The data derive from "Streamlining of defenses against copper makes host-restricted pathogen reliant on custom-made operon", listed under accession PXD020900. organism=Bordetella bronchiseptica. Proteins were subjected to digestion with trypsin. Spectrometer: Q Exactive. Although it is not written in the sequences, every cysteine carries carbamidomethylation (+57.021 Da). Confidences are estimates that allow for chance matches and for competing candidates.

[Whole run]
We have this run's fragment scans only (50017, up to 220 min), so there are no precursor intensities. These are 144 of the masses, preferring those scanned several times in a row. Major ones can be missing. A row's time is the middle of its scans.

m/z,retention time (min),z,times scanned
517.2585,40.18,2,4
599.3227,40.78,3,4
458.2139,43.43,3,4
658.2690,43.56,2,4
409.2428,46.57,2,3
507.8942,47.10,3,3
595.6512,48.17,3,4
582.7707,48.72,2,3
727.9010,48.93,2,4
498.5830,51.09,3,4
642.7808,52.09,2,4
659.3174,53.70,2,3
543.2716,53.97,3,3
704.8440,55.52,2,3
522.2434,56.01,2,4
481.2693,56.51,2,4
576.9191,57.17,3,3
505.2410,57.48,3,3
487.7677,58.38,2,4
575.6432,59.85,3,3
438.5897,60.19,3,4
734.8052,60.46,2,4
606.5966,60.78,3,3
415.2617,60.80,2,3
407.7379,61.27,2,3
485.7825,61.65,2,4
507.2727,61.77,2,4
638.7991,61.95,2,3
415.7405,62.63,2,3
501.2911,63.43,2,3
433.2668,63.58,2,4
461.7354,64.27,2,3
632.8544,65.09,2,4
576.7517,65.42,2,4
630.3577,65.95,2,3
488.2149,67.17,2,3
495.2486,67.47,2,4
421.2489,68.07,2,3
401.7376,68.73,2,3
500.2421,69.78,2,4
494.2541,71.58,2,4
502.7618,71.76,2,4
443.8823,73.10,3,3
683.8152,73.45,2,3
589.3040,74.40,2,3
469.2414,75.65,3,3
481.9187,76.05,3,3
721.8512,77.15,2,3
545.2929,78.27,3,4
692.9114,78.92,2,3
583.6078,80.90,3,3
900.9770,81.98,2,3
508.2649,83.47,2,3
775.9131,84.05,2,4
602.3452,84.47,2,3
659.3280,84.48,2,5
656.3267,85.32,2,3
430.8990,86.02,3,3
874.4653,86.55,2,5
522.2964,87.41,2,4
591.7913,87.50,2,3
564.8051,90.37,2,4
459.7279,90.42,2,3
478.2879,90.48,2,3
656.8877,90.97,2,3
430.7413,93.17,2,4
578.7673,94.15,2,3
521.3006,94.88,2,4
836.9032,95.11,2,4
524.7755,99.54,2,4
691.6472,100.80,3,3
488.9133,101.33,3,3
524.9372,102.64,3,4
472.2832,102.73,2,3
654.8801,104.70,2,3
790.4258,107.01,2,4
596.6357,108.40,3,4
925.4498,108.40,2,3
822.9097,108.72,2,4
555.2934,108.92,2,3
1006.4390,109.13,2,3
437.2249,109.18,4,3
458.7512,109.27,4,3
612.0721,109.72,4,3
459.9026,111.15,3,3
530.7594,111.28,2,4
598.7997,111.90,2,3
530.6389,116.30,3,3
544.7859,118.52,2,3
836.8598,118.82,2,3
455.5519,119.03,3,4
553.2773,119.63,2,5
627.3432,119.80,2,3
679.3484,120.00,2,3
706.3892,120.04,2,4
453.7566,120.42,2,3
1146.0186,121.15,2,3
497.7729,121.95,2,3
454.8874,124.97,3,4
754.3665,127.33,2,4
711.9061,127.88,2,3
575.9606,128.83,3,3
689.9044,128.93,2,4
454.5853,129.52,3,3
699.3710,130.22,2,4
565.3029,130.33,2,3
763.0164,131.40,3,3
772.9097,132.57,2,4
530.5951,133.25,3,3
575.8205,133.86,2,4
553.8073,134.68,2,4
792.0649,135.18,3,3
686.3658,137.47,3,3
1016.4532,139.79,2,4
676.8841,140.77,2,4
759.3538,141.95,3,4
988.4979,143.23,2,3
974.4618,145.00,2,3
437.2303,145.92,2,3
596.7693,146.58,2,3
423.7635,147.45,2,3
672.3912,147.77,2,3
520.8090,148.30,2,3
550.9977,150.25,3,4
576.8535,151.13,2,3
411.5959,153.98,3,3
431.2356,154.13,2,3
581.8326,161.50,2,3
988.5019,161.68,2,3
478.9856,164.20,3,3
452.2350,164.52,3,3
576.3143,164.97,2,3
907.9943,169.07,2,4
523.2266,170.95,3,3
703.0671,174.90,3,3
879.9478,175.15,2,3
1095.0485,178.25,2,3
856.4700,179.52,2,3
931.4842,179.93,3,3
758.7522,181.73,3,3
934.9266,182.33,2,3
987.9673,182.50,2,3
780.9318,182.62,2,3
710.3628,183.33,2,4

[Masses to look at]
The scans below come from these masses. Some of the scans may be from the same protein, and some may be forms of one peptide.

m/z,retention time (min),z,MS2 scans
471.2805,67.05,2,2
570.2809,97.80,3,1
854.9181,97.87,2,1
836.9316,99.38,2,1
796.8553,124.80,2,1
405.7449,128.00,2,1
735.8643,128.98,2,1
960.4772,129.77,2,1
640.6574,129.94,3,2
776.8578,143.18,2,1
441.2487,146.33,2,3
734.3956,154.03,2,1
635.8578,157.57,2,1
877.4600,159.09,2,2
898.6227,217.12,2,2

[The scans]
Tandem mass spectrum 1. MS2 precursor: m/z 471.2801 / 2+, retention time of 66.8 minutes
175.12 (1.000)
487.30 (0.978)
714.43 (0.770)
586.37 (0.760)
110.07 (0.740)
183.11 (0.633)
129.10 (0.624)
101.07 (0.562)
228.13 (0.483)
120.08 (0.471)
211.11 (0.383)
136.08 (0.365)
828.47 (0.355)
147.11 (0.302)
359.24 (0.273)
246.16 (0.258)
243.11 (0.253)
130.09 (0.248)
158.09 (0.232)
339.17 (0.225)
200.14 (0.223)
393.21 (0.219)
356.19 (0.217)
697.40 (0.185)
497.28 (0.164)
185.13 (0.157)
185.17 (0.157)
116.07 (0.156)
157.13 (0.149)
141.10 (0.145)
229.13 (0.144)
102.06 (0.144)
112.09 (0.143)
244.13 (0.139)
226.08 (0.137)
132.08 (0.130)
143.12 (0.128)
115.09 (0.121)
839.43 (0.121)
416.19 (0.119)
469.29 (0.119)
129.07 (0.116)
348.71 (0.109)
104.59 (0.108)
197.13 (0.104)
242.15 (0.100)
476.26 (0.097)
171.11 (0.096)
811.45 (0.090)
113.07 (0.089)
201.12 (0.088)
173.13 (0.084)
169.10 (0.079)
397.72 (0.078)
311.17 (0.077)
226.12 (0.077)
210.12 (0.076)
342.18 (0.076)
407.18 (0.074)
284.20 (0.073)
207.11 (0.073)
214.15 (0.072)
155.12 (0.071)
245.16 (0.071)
Annotation: 175.12 = y_1+, 246.16 = y_2+, 359.24 = y_3+, 487.30 = y_4+, 586.37 = y_5+, 714.43 = y_6+, 828.47 = y_7+, 228.13 = b_2+, 356.19 = b_3+, 158.09 = y_1-NH3+, 229.13 = y_2-NH3+, 469.29 = y_4-H2O+, 697.40 = y_6-NH3+, 811.45 = y_7-NH3+, 210.12 = b_2-H2O+, 211.11 = b_2-NH3+, 339.17 = b_3-NH3+, 200.14 = a_2+, 157.13 = internal-LA-CO, 185.13 = internal-LA, 214.15 = internal-QL-CO, 242.15 = internal-QL, 243.11 = internal-NQ, 342.18 = internal-NQV, 101.07 = immonium Q, 112.09 = immonium R-NH3
Likeliest peptide: LNQVQLAR
Confidence in the match: 99%
Lower-ranked matches: -
Source protein: tRNA-specific 2-thiouridylase MnmA (mnmA, Q7U387)

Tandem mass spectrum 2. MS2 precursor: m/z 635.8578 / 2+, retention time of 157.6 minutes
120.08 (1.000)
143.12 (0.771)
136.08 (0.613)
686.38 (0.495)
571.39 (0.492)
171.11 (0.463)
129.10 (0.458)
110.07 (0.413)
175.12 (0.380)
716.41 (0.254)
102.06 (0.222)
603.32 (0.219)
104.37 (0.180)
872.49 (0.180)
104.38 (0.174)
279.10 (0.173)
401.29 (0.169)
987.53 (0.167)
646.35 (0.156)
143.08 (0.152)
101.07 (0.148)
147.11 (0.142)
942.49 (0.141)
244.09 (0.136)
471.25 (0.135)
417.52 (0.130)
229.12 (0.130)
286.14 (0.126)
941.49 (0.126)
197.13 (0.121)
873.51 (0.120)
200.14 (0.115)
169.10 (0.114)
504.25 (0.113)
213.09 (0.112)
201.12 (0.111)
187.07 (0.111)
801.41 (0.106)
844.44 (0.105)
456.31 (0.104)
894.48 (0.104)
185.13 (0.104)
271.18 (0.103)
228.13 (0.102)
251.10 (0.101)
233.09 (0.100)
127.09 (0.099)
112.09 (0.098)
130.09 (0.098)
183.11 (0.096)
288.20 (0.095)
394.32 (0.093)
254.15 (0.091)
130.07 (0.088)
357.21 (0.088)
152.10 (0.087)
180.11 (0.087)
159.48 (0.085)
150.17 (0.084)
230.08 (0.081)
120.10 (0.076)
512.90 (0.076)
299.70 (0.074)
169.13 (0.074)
Annotation: 175.12 = y_1+, 504.25 = y_5+, 603.32 = y_6+, 716.41 = y_7+, 872.49 = y_9+, 987.53 = y_10+, 171.11 = b_2+, 143.12 = a_2+, 286.14 = internal-IDG, 112.09 = immonium R-NH3
Likeliest peptide: GIIDGVLVNGSAR
Confidence in the match: 99%
Lower-ranked matches: -
Source protein: Proton-translocating NADH-quinone oxidoreductase, chain L (L490_3611, A0ABR4RMF4)

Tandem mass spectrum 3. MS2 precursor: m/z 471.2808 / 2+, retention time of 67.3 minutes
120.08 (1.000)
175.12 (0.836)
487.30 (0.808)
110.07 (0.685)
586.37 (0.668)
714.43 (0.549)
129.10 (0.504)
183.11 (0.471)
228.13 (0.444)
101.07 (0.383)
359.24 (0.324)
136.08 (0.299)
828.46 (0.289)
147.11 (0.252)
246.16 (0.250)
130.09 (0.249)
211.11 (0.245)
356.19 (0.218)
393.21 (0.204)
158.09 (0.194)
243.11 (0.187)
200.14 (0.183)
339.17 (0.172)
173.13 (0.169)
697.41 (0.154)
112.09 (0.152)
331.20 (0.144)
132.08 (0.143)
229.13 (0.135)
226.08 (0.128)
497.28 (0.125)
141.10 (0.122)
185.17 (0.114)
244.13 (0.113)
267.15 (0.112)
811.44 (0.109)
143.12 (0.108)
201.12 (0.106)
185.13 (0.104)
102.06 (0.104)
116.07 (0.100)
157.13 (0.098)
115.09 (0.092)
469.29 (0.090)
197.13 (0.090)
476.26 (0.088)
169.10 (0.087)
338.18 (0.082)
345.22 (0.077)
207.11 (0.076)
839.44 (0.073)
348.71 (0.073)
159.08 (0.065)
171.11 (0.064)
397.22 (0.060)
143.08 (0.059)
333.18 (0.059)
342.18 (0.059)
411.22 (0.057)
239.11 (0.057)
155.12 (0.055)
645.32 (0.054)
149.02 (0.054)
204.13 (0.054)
The same precursor as scan 1. Recurring here: that scan's b_3+, y_1+, y_2+, y_3+, y_4+, y_5+, y_6+ and y_7+.
Annotation: 175.12 = y_1+, 246.16 = y_2+, 359.24 = y_3+, 487.30 = y_4+, 586.37 = y_5+, 714.43 = y_6+, 828.46 = y_7+, 228.13 = b_2+, 356.19 = b_3+, 158.09 = y_1-NH3+, 229.13 = y_2-NH3+, 469.29 = y_4-H2O+, 697.41 = y_6-NH3+, 811.44 = y_7-NH3+, 211.11 = b_2-NH3+, 338.18 = b_3-H2O+, 339.17 = b_3-NH3+, 200.14 = a_2+, 157.13 = internal-LA-CO, 185.13 = internal-LA, 243.11 = internal-NQ, 342.18 = internal-NQV, 101.07 = immonium Q, 112.09 = immonium R-NH3
Likeliest peptide: LNQVQLAR
Confidence in the match: 99%
Lower-ranked matches: -
Source protein: tRNA-specific 2-thiouridylase MnmA (mnmA, Q7U387)

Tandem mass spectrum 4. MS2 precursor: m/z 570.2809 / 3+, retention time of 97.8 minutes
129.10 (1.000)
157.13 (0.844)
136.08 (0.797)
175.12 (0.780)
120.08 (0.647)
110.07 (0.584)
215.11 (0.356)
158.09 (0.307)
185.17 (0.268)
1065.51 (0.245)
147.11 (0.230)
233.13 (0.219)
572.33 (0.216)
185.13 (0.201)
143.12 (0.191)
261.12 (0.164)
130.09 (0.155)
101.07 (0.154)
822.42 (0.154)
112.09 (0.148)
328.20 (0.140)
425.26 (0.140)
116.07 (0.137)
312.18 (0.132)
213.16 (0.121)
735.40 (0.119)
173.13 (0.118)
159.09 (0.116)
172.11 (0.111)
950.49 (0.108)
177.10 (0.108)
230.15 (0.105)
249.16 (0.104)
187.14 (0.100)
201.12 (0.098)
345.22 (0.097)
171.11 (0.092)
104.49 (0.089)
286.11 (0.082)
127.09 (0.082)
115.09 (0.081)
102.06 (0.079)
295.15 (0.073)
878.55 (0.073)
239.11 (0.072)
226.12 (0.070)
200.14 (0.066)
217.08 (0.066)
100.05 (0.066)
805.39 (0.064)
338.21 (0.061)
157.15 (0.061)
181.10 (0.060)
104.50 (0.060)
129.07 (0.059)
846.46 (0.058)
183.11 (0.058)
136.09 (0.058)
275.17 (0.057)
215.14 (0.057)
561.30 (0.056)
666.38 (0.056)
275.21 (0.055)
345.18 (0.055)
Annotation: 175.12 = y_1+, 312.18 = y_2+, 425.26 = y_3+, 572.33 = y_4+, 735.40 = y_5+, 822.42 = y_6+, 950.49 = y_7+, 1065.51 = y_8+, 185.13 = b_2+, 158.09 = y_1-NH3+, 295.15 = y_2-NH3+, 805.39 = y_6-NH3+, 157.13 = a_2+, 217.08 = internal-DT, 230.15 = internal-TK, 101.07 = immonium Q, 110.07 = immonium H, 112.09 = immonium R-NH3, 120.08 = immonium F, 136.08 = immonium Y
Likeliest peptide: ALDDTKDQSYFLHR
Confidence in the match: 99%
Lower-ranked matches: -
Source protein: tRNA-specific 2-thiouridylase MnmA (mnmA, Q7U387)

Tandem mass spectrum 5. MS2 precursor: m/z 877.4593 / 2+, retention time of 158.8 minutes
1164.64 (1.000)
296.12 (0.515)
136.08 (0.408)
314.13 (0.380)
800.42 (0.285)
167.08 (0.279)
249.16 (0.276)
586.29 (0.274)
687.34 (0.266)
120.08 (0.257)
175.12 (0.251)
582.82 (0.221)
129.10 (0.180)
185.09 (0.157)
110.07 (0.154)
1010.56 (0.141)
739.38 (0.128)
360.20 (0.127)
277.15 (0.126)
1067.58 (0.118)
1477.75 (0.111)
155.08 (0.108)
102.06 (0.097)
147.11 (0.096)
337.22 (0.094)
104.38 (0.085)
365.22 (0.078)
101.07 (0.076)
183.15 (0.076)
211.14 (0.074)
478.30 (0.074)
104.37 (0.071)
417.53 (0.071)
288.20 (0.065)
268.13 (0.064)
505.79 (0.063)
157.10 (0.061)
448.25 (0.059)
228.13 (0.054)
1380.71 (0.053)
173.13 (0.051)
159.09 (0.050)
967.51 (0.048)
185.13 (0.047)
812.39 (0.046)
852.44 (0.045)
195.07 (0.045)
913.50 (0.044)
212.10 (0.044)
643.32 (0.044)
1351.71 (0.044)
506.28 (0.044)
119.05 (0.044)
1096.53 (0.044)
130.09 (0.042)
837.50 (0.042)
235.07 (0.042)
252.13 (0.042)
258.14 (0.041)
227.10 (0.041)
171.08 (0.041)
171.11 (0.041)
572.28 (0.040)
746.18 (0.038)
Annotation: 175.12 = y_1+, 360.20 = y_3+, 586.29 = y_5+, 800.42 = y_7+, 913.50 = y_8+, 1010.56 = y_9+, 505.79 = y_9++, 1164.64 = y_11+, 582.82 = y_11++, 1380.71 = y_13+, 1477.75 = y_14+, 739.38 = y_14++, 277.15 = b_2+, 687.34 = b_6+, 1067.58 = b_10+, 448.25 = y_8-H2O++, 572.28 = b_5-H2O+, 249.16 = a_2+, 155.08 = internal-PG, 157.10 = internal-PS-CO, 167.08 = internal-PS-H2O, 183.15 = internal-LP-CO, 185.09 = internal-PS, 211.14 = internal-LP, 227.10 = internal-EP, 296.12 = internal-PSE-H2O, 314.13 = internal-PSE, 365.22 = internal-PGPI, 478.30 = internal-PGPIL, 101.07 = immonium Q, 102.06 = immonium E, 136.08 = immonium Y
Likeliest peptide: YLPSEPGPILTPEGQR
Confidence in the match: 99%
Lower-ranked matches: -
Source protein: tRNA-specific 2-thiouridylase MnmA (mnmA, Q7U387)

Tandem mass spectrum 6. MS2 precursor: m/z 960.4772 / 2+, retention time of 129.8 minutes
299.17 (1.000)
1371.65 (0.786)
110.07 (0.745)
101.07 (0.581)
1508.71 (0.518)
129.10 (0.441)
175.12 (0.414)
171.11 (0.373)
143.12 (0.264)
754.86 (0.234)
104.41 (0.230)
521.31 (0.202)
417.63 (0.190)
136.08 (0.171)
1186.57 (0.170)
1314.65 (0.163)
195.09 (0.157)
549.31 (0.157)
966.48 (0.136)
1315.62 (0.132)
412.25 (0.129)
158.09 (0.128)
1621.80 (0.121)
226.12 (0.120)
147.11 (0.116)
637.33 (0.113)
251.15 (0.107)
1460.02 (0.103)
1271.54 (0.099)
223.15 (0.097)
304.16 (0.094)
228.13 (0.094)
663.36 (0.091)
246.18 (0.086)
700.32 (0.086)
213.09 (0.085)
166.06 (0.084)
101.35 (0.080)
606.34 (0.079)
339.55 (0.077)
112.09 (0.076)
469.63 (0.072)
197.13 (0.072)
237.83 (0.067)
Annotation: 175.12 = y_1+, 304.16 = y_2+, 637.33 = y_5+, 966.48 = y_8+, 1186.57 = y_10+, 1371.65 = y_13+, 1508.71 = y_14+, 754.86 = y_14++, 1621.80 = y_15+, 171.11 = b_2+, 299.17 = b_3+, 412.25 = b_4+, 549.31 = b_5+, 606.34 = b_6+, 663.36 = b_7+, 158.09 = y_1-NH3+, 143.12 = a_2+, 195.09 = internal-HG, 223.15 = internal-IH-CO, 228.13 = internal-VQ, 251.15 = internal-IH, 101.07 = immonium Q, 110.07 = immonium H, 112.09 = immonium R-NH3, 136.08 = immonium Y
Likeliest peptide: AVQIHGGAGYISEYAVER
Confidence in the match: 90%
Lower-ranked matches: -
Source protein: Acyl-CoA dehydrogenase (L490_4410, A0ABR4RMY5)

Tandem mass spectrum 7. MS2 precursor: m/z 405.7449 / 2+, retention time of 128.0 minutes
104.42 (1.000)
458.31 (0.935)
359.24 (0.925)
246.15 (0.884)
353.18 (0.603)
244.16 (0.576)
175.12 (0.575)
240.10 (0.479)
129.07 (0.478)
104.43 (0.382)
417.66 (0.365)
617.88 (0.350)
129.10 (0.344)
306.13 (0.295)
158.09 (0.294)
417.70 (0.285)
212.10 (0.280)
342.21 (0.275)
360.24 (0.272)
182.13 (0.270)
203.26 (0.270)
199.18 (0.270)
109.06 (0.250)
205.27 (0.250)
Annotation: 175.12 = y_1+, 246.15 = y_2+, 359.24 = y_3+, 458.31 = y_4+, 240.10 = b_2+, 353.18 = b_3+, 158.09 = y_1-NH3+, 212.10 = a_2+
Likeliest peptide: (pyro)-QQIVIAR
Confidence in the match: 50%
Lower-ranked matches: (pyro)-QQLVIAR, 50%
I/L variants: identical fragment masses.
Source protein: Acyl-CoA dehydrogenase (L490_4410, A0ABR4RMY5)

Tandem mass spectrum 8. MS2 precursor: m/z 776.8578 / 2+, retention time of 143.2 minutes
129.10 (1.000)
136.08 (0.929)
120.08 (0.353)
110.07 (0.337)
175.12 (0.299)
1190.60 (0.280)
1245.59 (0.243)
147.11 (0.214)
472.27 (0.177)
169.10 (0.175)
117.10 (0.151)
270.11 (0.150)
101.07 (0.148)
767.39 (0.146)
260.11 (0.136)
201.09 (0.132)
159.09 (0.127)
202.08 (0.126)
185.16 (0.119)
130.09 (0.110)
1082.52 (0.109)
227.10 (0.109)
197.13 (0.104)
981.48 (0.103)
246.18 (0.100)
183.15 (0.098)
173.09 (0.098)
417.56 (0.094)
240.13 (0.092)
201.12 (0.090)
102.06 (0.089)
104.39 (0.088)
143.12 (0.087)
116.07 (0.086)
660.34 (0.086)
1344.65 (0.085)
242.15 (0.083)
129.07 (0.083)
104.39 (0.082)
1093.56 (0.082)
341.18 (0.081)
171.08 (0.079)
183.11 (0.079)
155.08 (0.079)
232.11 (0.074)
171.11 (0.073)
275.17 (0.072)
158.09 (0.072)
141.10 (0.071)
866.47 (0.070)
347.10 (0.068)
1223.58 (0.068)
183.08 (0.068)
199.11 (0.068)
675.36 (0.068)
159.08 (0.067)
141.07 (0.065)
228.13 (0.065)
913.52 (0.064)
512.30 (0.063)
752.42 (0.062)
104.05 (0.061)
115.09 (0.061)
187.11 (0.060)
Annotation: 147.11 = y_1+, 246.18 = y_2+, 472.27 = y_4+, 660.34 = y_6+, 260.11 = b_2+, 129.10 = y_1-H2O+, 130.09 = y_1-NH3+, 232.11 = a_2+, 101.07 = immonium Q, 102.06 = immonium E, 104.05 = immonium M, 120.08 = immonium F
Likeliest peptide: VCADTAQFGMPEVK
Confidence in the match: 90%
Lower-ranked matches: -
Source protein: Enoyl-CoA hydratase/isomerase family protein (L490_0978, A0ABR4RBY6)

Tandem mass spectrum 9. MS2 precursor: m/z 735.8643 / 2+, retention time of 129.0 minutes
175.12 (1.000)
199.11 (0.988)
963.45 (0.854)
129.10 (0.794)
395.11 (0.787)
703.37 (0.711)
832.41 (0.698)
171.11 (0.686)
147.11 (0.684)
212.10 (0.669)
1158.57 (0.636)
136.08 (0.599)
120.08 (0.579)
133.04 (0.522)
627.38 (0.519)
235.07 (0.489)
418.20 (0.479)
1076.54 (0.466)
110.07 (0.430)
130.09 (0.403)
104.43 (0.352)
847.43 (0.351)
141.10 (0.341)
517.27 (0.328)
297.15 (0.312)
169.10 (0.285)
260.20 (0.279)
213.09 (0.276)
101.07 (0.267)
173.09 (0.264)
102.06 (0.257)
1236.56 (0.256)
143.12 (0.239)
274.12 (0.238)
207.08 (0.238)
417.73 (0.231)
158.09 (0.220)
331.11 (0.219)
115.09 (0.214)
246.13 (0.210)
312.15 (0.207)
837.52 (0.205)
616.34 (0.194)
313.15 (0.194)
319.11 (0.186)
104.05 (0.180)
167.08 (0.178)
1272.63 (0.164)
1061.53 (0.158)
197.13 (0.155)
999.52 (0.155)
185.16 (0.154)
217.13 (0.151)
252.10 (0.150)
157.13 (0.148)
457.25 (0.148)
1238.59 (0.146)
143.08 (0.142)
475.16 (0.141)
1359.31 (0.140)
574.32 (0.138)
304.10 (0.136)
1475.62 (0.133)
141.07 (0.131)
Annotation: 147.11 = y_1+, 260.20 = y_2+, 574.32 = y_5+, 847.43 = y_7+, 1061.53 = y_9+, 1158.57 = y_10+, 1272.63 = y_11+, 199.11 = b_2+, 313.15 = b_3+, 129.10 = y_1-H2O+, 130.09 = y_1-NH3+, 171.11 = a_2+, 312.15 = internal-PDV, 475.16 = internal-CNAE, 102.06 = immonium E, 133.04 = immonium C(cam)
Likeliest peptide: TPNPDVLCNAEIK
Confidence in the match: 99%
Lower-ranked matches: -
Source protein: tRNA-specific 2-thiouridylase MnmA (mnmA, Q7U387)
Probably mixed in: M(ox)SCLMESVVGGER/2 at m/z 735.82, with 175.12 = y_1+, 235.07 = b_2+, 395.11 = b_3+, 418.20 = y_4+, 517.27 = y_5+, 616.34 = y_6+, 703.37 = y_7+, 832.41 = y_8+, 963.45 = y_9+, 1076.54 = y_10+, 1236.56 = y_11+

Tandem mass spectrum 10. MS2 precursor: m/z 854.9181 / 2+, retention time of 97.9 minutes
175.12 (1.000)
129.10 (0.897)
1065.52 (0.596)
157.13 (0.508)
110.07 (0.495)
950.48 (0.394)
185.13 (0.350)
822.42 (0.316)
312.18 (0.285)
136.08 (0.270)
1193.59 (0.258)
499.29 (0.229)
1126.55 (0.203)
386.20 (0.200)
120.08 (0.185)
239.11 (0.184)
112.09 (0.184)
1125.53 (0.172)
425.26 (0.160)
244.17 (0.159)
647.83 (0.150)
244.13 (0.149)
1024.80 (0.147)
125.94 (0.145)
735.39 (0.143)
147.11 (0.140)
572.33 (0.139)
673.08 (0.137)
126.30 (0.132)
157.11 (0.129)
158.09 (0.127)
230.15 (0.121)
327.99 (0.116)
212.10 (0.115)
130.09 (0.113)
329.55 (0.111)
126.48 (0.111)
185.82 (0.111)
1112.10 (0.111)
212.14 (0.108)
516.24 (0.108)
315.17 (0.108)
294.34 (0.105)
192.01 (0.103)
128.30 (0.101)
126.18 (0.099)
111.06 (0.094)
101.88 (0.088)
The same neutral mass as scan 4, at another charge and at about the same time. The peaks in common include scan 4's y_1+, y_2+, y_3+, y_4+, y_5+, y_6+, y_7+ and y_8+.
Annotation: 175.12 = y_1+, 312.18 = y_2+, 425.26 = y_3+, 572.33 = y_4+, 735.39 = y_5+, 822.42 = y_6+, 950.48 = y_7+, 1065.52 = y_8+, 647.83 = y_10++, 185.13 = b_2+, 516.24 = b_5+, 157.11 = y_1-H2O+, 158.09 = y_1-NH3+, 157.13 = a_2+, 212.14 = internal-TK-H2O, 230.15 = internal-TK, 244.13 = internal-KD, 110.07 = immonium H, 112.09 = immonium R-NH3, 120.08 = immonium F, 136.08 = immonium Y
Likeliest peptide: ALDDTKDQSYFLHR
Confidence in the match: 99%
Lower-ranked matches: -
Source protein: tRNA-specific 2-thiouridylase MnmA (mnmA, Q7U387)

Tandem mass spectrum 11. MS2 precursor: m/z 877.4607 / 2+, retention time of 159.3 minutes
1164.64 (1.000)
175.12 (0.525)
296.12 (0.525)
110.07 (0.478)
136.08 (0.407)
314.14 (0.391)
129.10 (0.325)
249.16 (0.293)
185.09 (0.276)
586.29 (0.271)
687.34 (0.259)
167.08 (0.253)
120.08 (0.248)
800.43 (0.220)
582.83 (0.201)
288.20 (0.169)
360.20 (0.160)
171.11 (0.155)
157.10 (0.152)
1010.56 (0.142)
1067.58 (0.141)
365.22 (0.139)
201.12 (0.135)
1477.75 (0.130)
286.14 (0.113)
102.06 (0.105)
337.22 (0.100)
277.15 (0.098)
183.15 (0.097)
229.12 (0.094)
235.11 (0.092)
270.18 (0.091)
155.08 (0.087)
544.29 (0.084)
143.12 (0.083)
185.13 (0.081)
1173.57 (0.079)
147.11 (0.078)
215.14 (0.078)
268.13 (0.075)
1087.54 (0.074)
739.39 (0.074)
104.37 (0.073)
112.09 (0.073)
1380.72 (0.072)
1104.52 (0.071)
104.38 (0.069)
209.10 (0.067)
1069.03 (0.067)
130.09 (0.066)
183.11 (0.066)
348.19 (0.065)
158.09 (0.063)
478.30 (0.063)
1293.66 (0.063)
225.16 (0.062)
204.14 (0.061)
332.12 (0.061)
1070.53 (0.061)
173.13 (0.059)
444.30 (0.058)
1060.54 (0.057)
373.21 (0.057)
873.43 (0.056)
Same precursor as scan 5. The peaks in common include that scan's y_5+, y_7+, y_9+, y_11+, y_11++, y_13+, y_14+ and y_14++.
Annotation: 175.12 = y_1+, 360.20 = y_3+, 586.29 = y_5+, 800.43 = y_7+, 1010.56 = y_9+, 1164.64 = y_11+, 582.83 = y_11++, 1380.72 = y_13+, 1477.75 = y_14+, 739.39 = y_14++, 277.15 = b_2+, 687.34 = b_6+, 1067.58 = b_10+, 158.09 = y_1-NH3+, 249.16 = a_2+, 155.08 = internal-PG, 157.10 = internal-PS-CO, 167.08 = internal-PS-H2O, 185.09 = internal-PS, 215.14 = internal-LT, 296.12 = internal-PSE-H2O, 314.14 = internal-PSE, 365.22 = internal-PGPI, 478.30 = internal-PGPIL, 102.06 = immonium E, 112.09 = immonium R-NH3, 136.08 = immonium Y
Likeliest peptide: YLPSEPGPILTPEGQR
Confidence in the match: 99%
Lower-ranked matches: -
Source protein: tRNA-specific 2-thiouridylase MnmA (mnmA, Q7U387)

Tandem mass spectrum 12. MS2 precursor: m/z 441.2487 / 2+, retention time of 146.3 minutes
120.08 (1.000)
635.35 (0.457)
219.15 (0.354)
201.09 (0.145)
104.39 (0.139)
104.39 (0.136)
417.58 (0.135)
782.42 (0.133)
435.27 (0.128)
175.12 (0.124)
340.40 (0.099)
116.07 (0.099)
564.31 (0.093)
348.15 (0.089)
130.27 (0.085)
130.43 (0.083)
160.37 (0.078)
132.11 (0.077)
Annotation: 175.12 = y_1+, 435.27 = y_3+, 564.31 = y_4+, 635.35 = y_5+, 782.42 = y_6+, 219.15 = a_2+, 201.09 = internal-AE, 348.15 = internal-FAE, 120.08 = immonium F
Likeliest peptide: VFAEFLR
Confidence in the match: 99%
Lower-ranked matches: -
Source protein: tRNA-specific 2-thiouridylase MnmA (mnmA, Q7U387)

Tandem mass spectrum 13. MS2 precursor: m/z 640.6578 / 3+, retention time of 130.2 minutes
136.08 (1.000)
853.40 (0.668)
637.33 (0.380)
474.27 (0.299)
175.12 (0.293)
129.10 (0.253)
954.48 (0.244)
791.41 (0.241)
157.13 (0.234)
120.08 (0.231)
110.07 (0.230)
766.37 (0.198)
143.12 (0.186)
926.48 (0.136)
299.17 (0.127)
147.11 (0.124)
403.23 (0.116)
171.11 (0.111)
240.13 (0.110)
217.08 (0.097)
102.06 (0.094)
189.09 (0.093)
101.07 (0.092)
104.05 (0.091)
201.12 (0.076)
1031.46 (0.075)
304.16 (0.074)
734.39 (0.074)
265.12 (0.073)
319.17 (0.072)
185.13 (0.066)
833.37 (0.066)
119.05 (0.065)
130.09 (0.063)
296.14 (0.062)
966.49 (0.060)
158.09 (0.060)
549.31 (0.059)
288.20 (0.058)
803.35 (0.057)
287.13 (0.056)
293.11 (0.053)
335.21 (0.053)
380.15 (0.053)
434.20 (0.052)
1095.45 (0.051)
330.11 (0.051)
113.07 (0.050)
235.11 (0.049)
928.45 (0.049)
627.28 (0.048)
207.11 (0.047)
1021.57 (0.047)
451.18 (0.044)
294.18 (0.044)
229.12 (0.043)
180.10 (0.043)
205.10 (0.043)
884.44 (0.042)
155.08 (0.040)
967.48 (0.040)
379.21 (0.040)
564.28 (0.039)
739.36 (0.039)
The same neutral mass as scan 6, at another charge and at about the same time. The peaks in common include scan 6's b_2+, b_3+, b_5+, y_1+, y_2+, y_5+ and y_8+.
Annotation: 175.12 = y_1+, 304.16 = y_2+, 403.23 = y_3+, 474.27 = y_4+, 637.33 = y_5+, 319.17 = y_5++, 766.37 = y_6+, 853.40 = y_7+, 966.49 = y_8+, 171.11 = b_2+, 299.17 = b_3+, 549.31 = b_5+, 734.39 = b_8+, 791.41 = b_9+, 954.48 = b_10+, 158.09 = y_1-NH3+, 287.13 = y_2-NH3+, 143.12 = a_2+, 926.48 = a_10+, 189.09 = internal-SE-CO, 201.12 = internal-IS, 207.11 = internal-YA-CO, 217.08 = internal-SE, 229.12 = internal-VE, 235.11 = internal-YA, 265.12 = internal-EY-CO, 293.11 = internal-EY, 379.21 = internal-QIH, 380.15 = internal-SEY, 451.18 = internal-SEYA, 101.07 = immonium Q, 102.06 = immonium E, 110.07 = immonium H, 136.08 = immonium Y
Likeliest peptide: AVQIHGGAGYISEYAVER
Confidence in the match: 99%
Lower-ranked matches: -
Source protein: Acyl-CoA dehydrogenase (L490_4410, A0ABR4RMY5)

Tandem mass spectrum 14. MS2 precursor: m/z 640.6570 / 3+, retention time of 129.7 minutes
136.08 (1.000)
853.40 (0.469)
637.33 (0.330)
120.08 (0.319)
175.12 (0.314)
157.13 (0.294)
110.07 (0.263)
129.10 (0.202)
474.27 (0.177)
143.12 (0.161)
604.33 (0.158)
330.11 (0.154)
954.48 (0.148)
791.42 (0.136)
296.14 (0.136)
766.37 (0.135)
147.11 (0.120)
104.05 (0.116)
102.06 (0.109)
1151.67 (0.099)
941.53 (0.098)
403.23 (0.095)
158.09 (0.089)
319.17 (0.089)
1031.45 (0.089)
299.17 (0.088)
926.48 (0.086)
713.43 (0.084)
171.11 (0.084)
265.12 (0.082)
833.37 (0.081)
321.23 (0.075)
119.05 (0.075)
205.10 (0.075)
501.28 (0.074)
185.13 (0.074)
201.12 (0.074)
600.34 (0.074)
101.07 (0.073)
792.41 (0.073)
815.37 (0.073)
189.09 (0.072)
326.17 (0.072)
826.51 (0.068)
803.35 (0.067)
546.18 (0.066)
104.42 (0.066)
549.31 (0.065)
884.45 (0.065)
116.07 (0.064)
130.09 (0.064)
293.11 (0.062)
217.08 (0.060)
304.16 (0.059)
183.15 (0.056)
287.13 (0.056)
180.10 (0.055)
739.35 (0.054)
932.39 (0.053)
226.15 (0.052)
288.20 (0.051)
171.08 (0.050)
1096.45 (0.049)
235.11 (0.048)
The same precursor as scan 13. Recurring here: scan 13's y_1+, y_2+, y_3+, y_4+, y_5+, y_5++, y_6+ and y_7+.
Annotation: 175.12 = y_1+, 304.16 = y_2+, 403.23 = y_3+, 474.27 = y_4+, 637.33 = y_5+, 319.17 = y_5++, 766.37 = y_6+, 853.40 = y_7+, 171.11 = b_2+, 299.17 = b_3+, 549.31 = b_5+, 791.42 = b_9+, 954.48 = b_10+, 158.09 = y_1-NH3+, 287.13 = y_2-NH3+, 143.12 = a_2+, 189.09 = internal-SE-CO, 201.12 = internal-IS, 217.08 = internal-SE, 235.11 = internal-YA, 265.12 = internal-EY-CO, 293.11 = internal-EY, 101.07 = immonium Q, 102.06 = immonium E, 110.07 = immonium H, 136.08 = immonium Y
Likeliest peptide: AVQIHGGAGYISEYAVER
Confidence in the match: 99%
Lower-ranked matches: -
Source protein: Acyl-CoA dehydrogenase (L490_4410, A0ABR4RMY5)
Probably mixed in: KPLDILVATPGR/2 at m/z 640.39, with 226.15 = b_2+, 501.28 = y_5+, 600.34 = y_6+, 713.43 = y_7+, 826.51 = y_8+, 941.53 = y_9+, 1151.67 = y_11+

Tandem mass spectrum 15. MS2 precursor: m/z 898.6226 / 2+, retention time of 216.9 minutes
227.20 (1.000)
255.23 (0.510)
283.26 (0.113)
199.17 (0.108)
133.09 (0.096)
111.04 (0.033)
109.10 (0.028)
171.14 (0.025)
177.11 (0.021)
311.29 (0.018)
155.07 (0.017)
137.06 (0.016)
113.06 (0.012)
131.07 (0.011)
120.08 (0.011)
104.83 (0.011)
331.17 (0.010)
Annotation: no assignments
Likeliest peptide: no reliable match

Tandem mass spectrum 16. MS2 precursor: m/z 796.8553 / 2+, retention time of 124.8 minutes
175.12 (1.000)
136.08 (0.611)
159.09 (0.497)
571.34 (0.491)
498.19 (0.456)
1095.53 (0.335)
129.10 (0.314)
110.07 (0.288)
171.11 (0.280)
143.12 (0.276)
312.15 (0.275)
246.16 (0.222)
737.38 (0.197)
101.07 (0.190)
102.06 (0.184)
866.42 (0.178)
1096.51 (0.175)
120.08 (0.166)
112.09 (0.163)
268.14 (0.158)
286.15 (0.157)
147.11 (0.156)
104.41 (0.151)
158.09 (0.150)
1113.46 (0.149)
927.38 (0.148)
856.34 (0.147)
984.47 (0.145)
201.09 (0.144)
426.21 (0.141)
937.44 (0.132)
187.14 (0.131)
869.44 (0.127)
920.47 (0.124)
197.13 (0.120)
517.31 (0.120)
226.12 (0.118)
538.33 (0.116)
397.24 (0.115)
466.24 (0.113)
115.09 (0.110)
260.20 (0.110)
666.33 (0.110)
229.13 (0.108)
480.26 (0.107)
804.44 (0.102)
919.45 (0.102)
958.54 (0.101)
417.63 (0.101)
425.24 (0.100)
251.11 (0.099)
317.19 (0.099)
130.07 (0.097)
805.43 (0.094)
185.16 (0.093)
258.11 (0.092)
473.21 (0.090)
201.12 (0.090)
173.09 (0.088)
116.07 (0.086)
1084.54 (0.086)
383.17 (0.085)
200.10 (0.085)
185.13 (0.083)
Annotation: 175.12 = y_1+, 246.16 = y_2+, 317.19 = y_3+, 480.26 = y_4+, 666.33 = y_5+, 737.38 = y_6+, 866.42 = y_7+, 937.44 = y_8+, 1095.53 = y_10+, 268.14 = b_2+, 383.17 = b_3+, 498.19 = b_4+, 856.34 = b_8+, 927.38 = b_9+, 1113.46 = b_10+, 158.09 = y_1-NH3+, 229.13 = y_2-NH3+, 919.45 = y_8-H2O+, 251.11 = b_2-NH3+, 173.09 = internal-TA, 201.09 = internal-AE, 101.07 = immonium Q, 102.06 = immonium E, 112.09 = immonium R-NH3, 136.08 = immonium Y, 159.09 = immonium W
Likeliest peptide: (pyro)-QRDDGTAEAWYAAR
Confidence in the match: 99%
Lower-ranked matches: -
Source protein: tRNA-specific 2-thiouridylase MnmA (mnmA, Q7U387)

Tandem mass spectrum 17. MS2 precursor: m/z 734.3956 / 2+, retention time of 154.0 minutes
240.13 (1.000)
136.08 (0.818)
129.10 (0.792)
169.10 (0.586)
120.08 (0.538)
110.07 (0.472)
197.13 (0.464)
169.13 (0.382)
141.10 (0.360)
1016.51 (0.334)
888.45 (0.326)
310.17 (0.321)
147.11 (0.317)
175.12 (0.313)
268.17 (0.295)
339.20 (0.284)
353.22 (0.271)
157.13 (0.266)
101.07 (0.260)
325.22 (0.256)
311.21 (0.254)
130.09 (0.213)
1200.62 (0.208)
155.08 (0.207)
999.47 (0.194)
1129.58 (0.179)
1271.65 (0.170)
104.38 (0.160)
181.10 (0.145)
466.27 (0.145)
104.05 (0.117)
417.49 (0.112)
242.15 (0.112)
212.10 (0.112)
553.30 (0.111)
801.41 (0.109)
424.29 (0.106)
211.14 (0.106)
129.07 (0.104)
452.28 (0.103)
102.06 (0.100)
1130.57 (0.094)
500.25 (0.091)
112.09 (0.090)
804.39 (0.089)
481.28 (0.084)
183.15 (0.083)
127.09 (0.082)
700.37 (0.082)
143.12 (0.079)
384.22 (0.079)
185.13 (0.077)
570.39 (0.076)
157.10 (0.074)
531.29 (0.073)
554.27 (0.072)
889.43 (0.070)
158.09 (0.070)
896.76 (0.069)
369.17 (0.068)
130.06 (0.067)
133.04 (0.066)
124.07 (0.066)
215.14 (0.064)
Annotation: 147.11 = y_1+, 310.17 = y_2+, 466.27 = y_4+, 553.30 = y_5+, 700.37 = y_6+, 801.41 = y_7+, 888.45 = y_8+, 1016.51 = y_9+, 1129.58 = y_10+, 1200.62 = y_11+, 1271.65 = y_12+, 197.13 = b_2+, 268.17 = b_3+, 339.20 = b_4+, 452.28 = b_5+, 129.10 = y_1-H2O+, 130.09 = y_1-NH3+, 999.47 = y_9-NH3+, 500.25 = y_9-NH3++, 169.13 = a_2+, 311.21 = a_4+, 424.29 = a_5+, 141.10 = internal-PA-CO, 157.10 = internal-GV, 157.13 = internal-AI-CO, 169.10 = internal-PA, 185.13 = internal-AI, 240.13 = internal-PAA, 242.15 = internal-IQ, 353.22 = internal-PAAI, 384.22 = internal-AAIQ, 481.28 = internal-PAAIQ, 101.07 = immonium Q, 120.08 = immonium F, 136.08 = immonium Y
Likeliest peptide: VPAAIQSTFSGVYK
Confidence in the match: 99%
Lower-ranked matches: -
Source protein: Proton-translocating NADH-quinone oxidoreductase, chain L (L490_3611, A0ABR4RMF4)

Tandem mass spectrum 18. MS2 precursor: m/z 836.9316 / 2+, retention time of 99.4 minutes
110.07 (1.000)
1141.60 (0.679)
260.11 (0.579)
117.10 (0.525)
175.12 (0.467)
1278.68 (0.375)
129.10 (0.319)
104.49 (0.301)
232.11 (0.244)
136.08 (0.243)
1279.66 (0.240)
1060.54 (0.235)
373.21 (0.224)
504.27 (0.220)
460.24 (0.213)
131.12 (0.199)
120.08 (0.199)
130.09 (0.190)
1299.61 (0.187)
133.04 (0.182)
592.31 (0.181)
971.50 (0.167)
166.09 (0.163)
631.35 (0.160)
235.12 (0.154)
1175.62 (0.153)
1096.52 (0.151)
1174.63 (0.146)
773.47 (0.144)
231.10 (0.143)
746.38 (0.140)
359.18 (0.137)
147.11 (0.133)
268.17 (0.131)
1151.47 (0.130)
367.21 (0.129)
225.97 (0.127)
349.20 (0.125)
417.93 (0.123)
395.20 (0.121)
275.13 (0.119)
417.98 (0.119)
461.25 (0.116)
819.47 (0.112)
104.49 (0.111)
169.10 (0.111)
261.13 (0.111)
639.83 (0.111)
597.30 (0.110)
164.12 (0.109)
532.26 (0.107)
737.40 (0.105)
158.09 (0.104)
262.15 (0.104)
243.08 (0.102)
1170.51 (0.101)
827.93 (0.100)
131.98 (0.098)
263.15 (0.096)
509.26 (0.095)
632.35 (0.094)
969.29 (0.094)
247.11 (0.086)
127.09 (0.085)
Annotation: 175.12 = y_1+, 737.40 = y_6+, 971.50 = y_8+, 1141.60 = y_10+, 639.83 = y_11++, 395.20 = b_4+, 532.26 = b_5+, 158.09 = y_1-NH3+, 129.10 = a_2+, 367.21 = a_4+, 504.27 = a_5+, 827.93 = precursor-H2O++, 110.07 = immonium H, 120.08 = immonium F, 136.08 = immonium Y
Likeliest peptide: VGTHHGLSFYTLGQR
Confidence in the match: 90%
Lower-ranked matches: -
Source protein: tRNA-specific 2-thiouridylase MnmA (mnmA, Q7U387)

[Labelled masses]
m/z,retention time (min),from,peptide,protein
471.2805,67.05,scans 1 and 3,LNQVQLAR,mnmA
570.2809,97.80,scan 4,ALDDTKDQSYFLHR,mnmA
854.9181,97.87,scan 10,ALDDTKDQSYFLHR,mnmA
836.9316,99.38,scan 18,VGTHHGLSFYTLGQR,mnmA
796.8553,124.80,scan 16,(pyro)-QRDDGTAEAWYAAR,mnmA
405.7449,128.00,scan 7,(pyro)-QQIVIAR (I or L uncertain),Acyl-CoA dehydrogenase (A0ABR4RMY5)
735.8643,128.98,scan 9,TPNPDVLCNAEIK,mnmA
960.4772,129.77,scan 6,AVQIHGGAGYISEYAVER,Acyl-CoA dehydrogenase (A0ABR4RMY5)
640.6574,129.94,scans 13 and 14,AVQIHGGAGYISEYAVER,Acyl-CoA dehydrogenase (A0ABR4RMY5)
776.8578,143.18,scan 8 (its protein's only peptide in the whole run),VCADTAQFGMPEVK,Enoyl-CoA hydratase/isomerase family protein (A0ABR4RBY6) (rests on one peptide)
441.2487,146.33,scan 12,VFAEFLR,mnmA
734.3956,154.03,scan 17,VPAAIQSTFSGVYK,"Proton-translocating NADH-quinone oxidoreductase, chain L (A0ABR4RMF4)"
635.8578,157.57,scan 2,GIIDGVLVNGSAR,"Proton-translocating NADH-quinone oxidoreductase, chain L (A0ABR4RMF4)"
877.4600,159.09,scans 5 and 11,YLPSEPGPILTPEGQR,mnmA
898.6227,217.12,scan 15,unknown,-

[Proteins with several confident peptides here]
- Scans 1, 3, 4, 5, 9, 10, 11, 12, 16 and 18: 7 peptides of tRNA-specific 2-thiouridylase MnmA (mnmA, Q7U387). These scans cover residues 85-91, 98-110, 150-171, 219-249 and 261-274 of its 371 residues.
- Scans 2 and 17: 2 peptides of Proton-translocating NADH-quinone oxidoreductase, chain L (L490_3611, A0ABR4RMF4). These scans cover residues 571-584 and 618-630 of its 670 residues.
- Scans 6, 7, 13 and 14: 2 peptides of Acyl-CoA dehydrogenase (L490_4410, A0ABR4RMY5). These scans cover residues 334-351 and 369-375 of its 382 residues.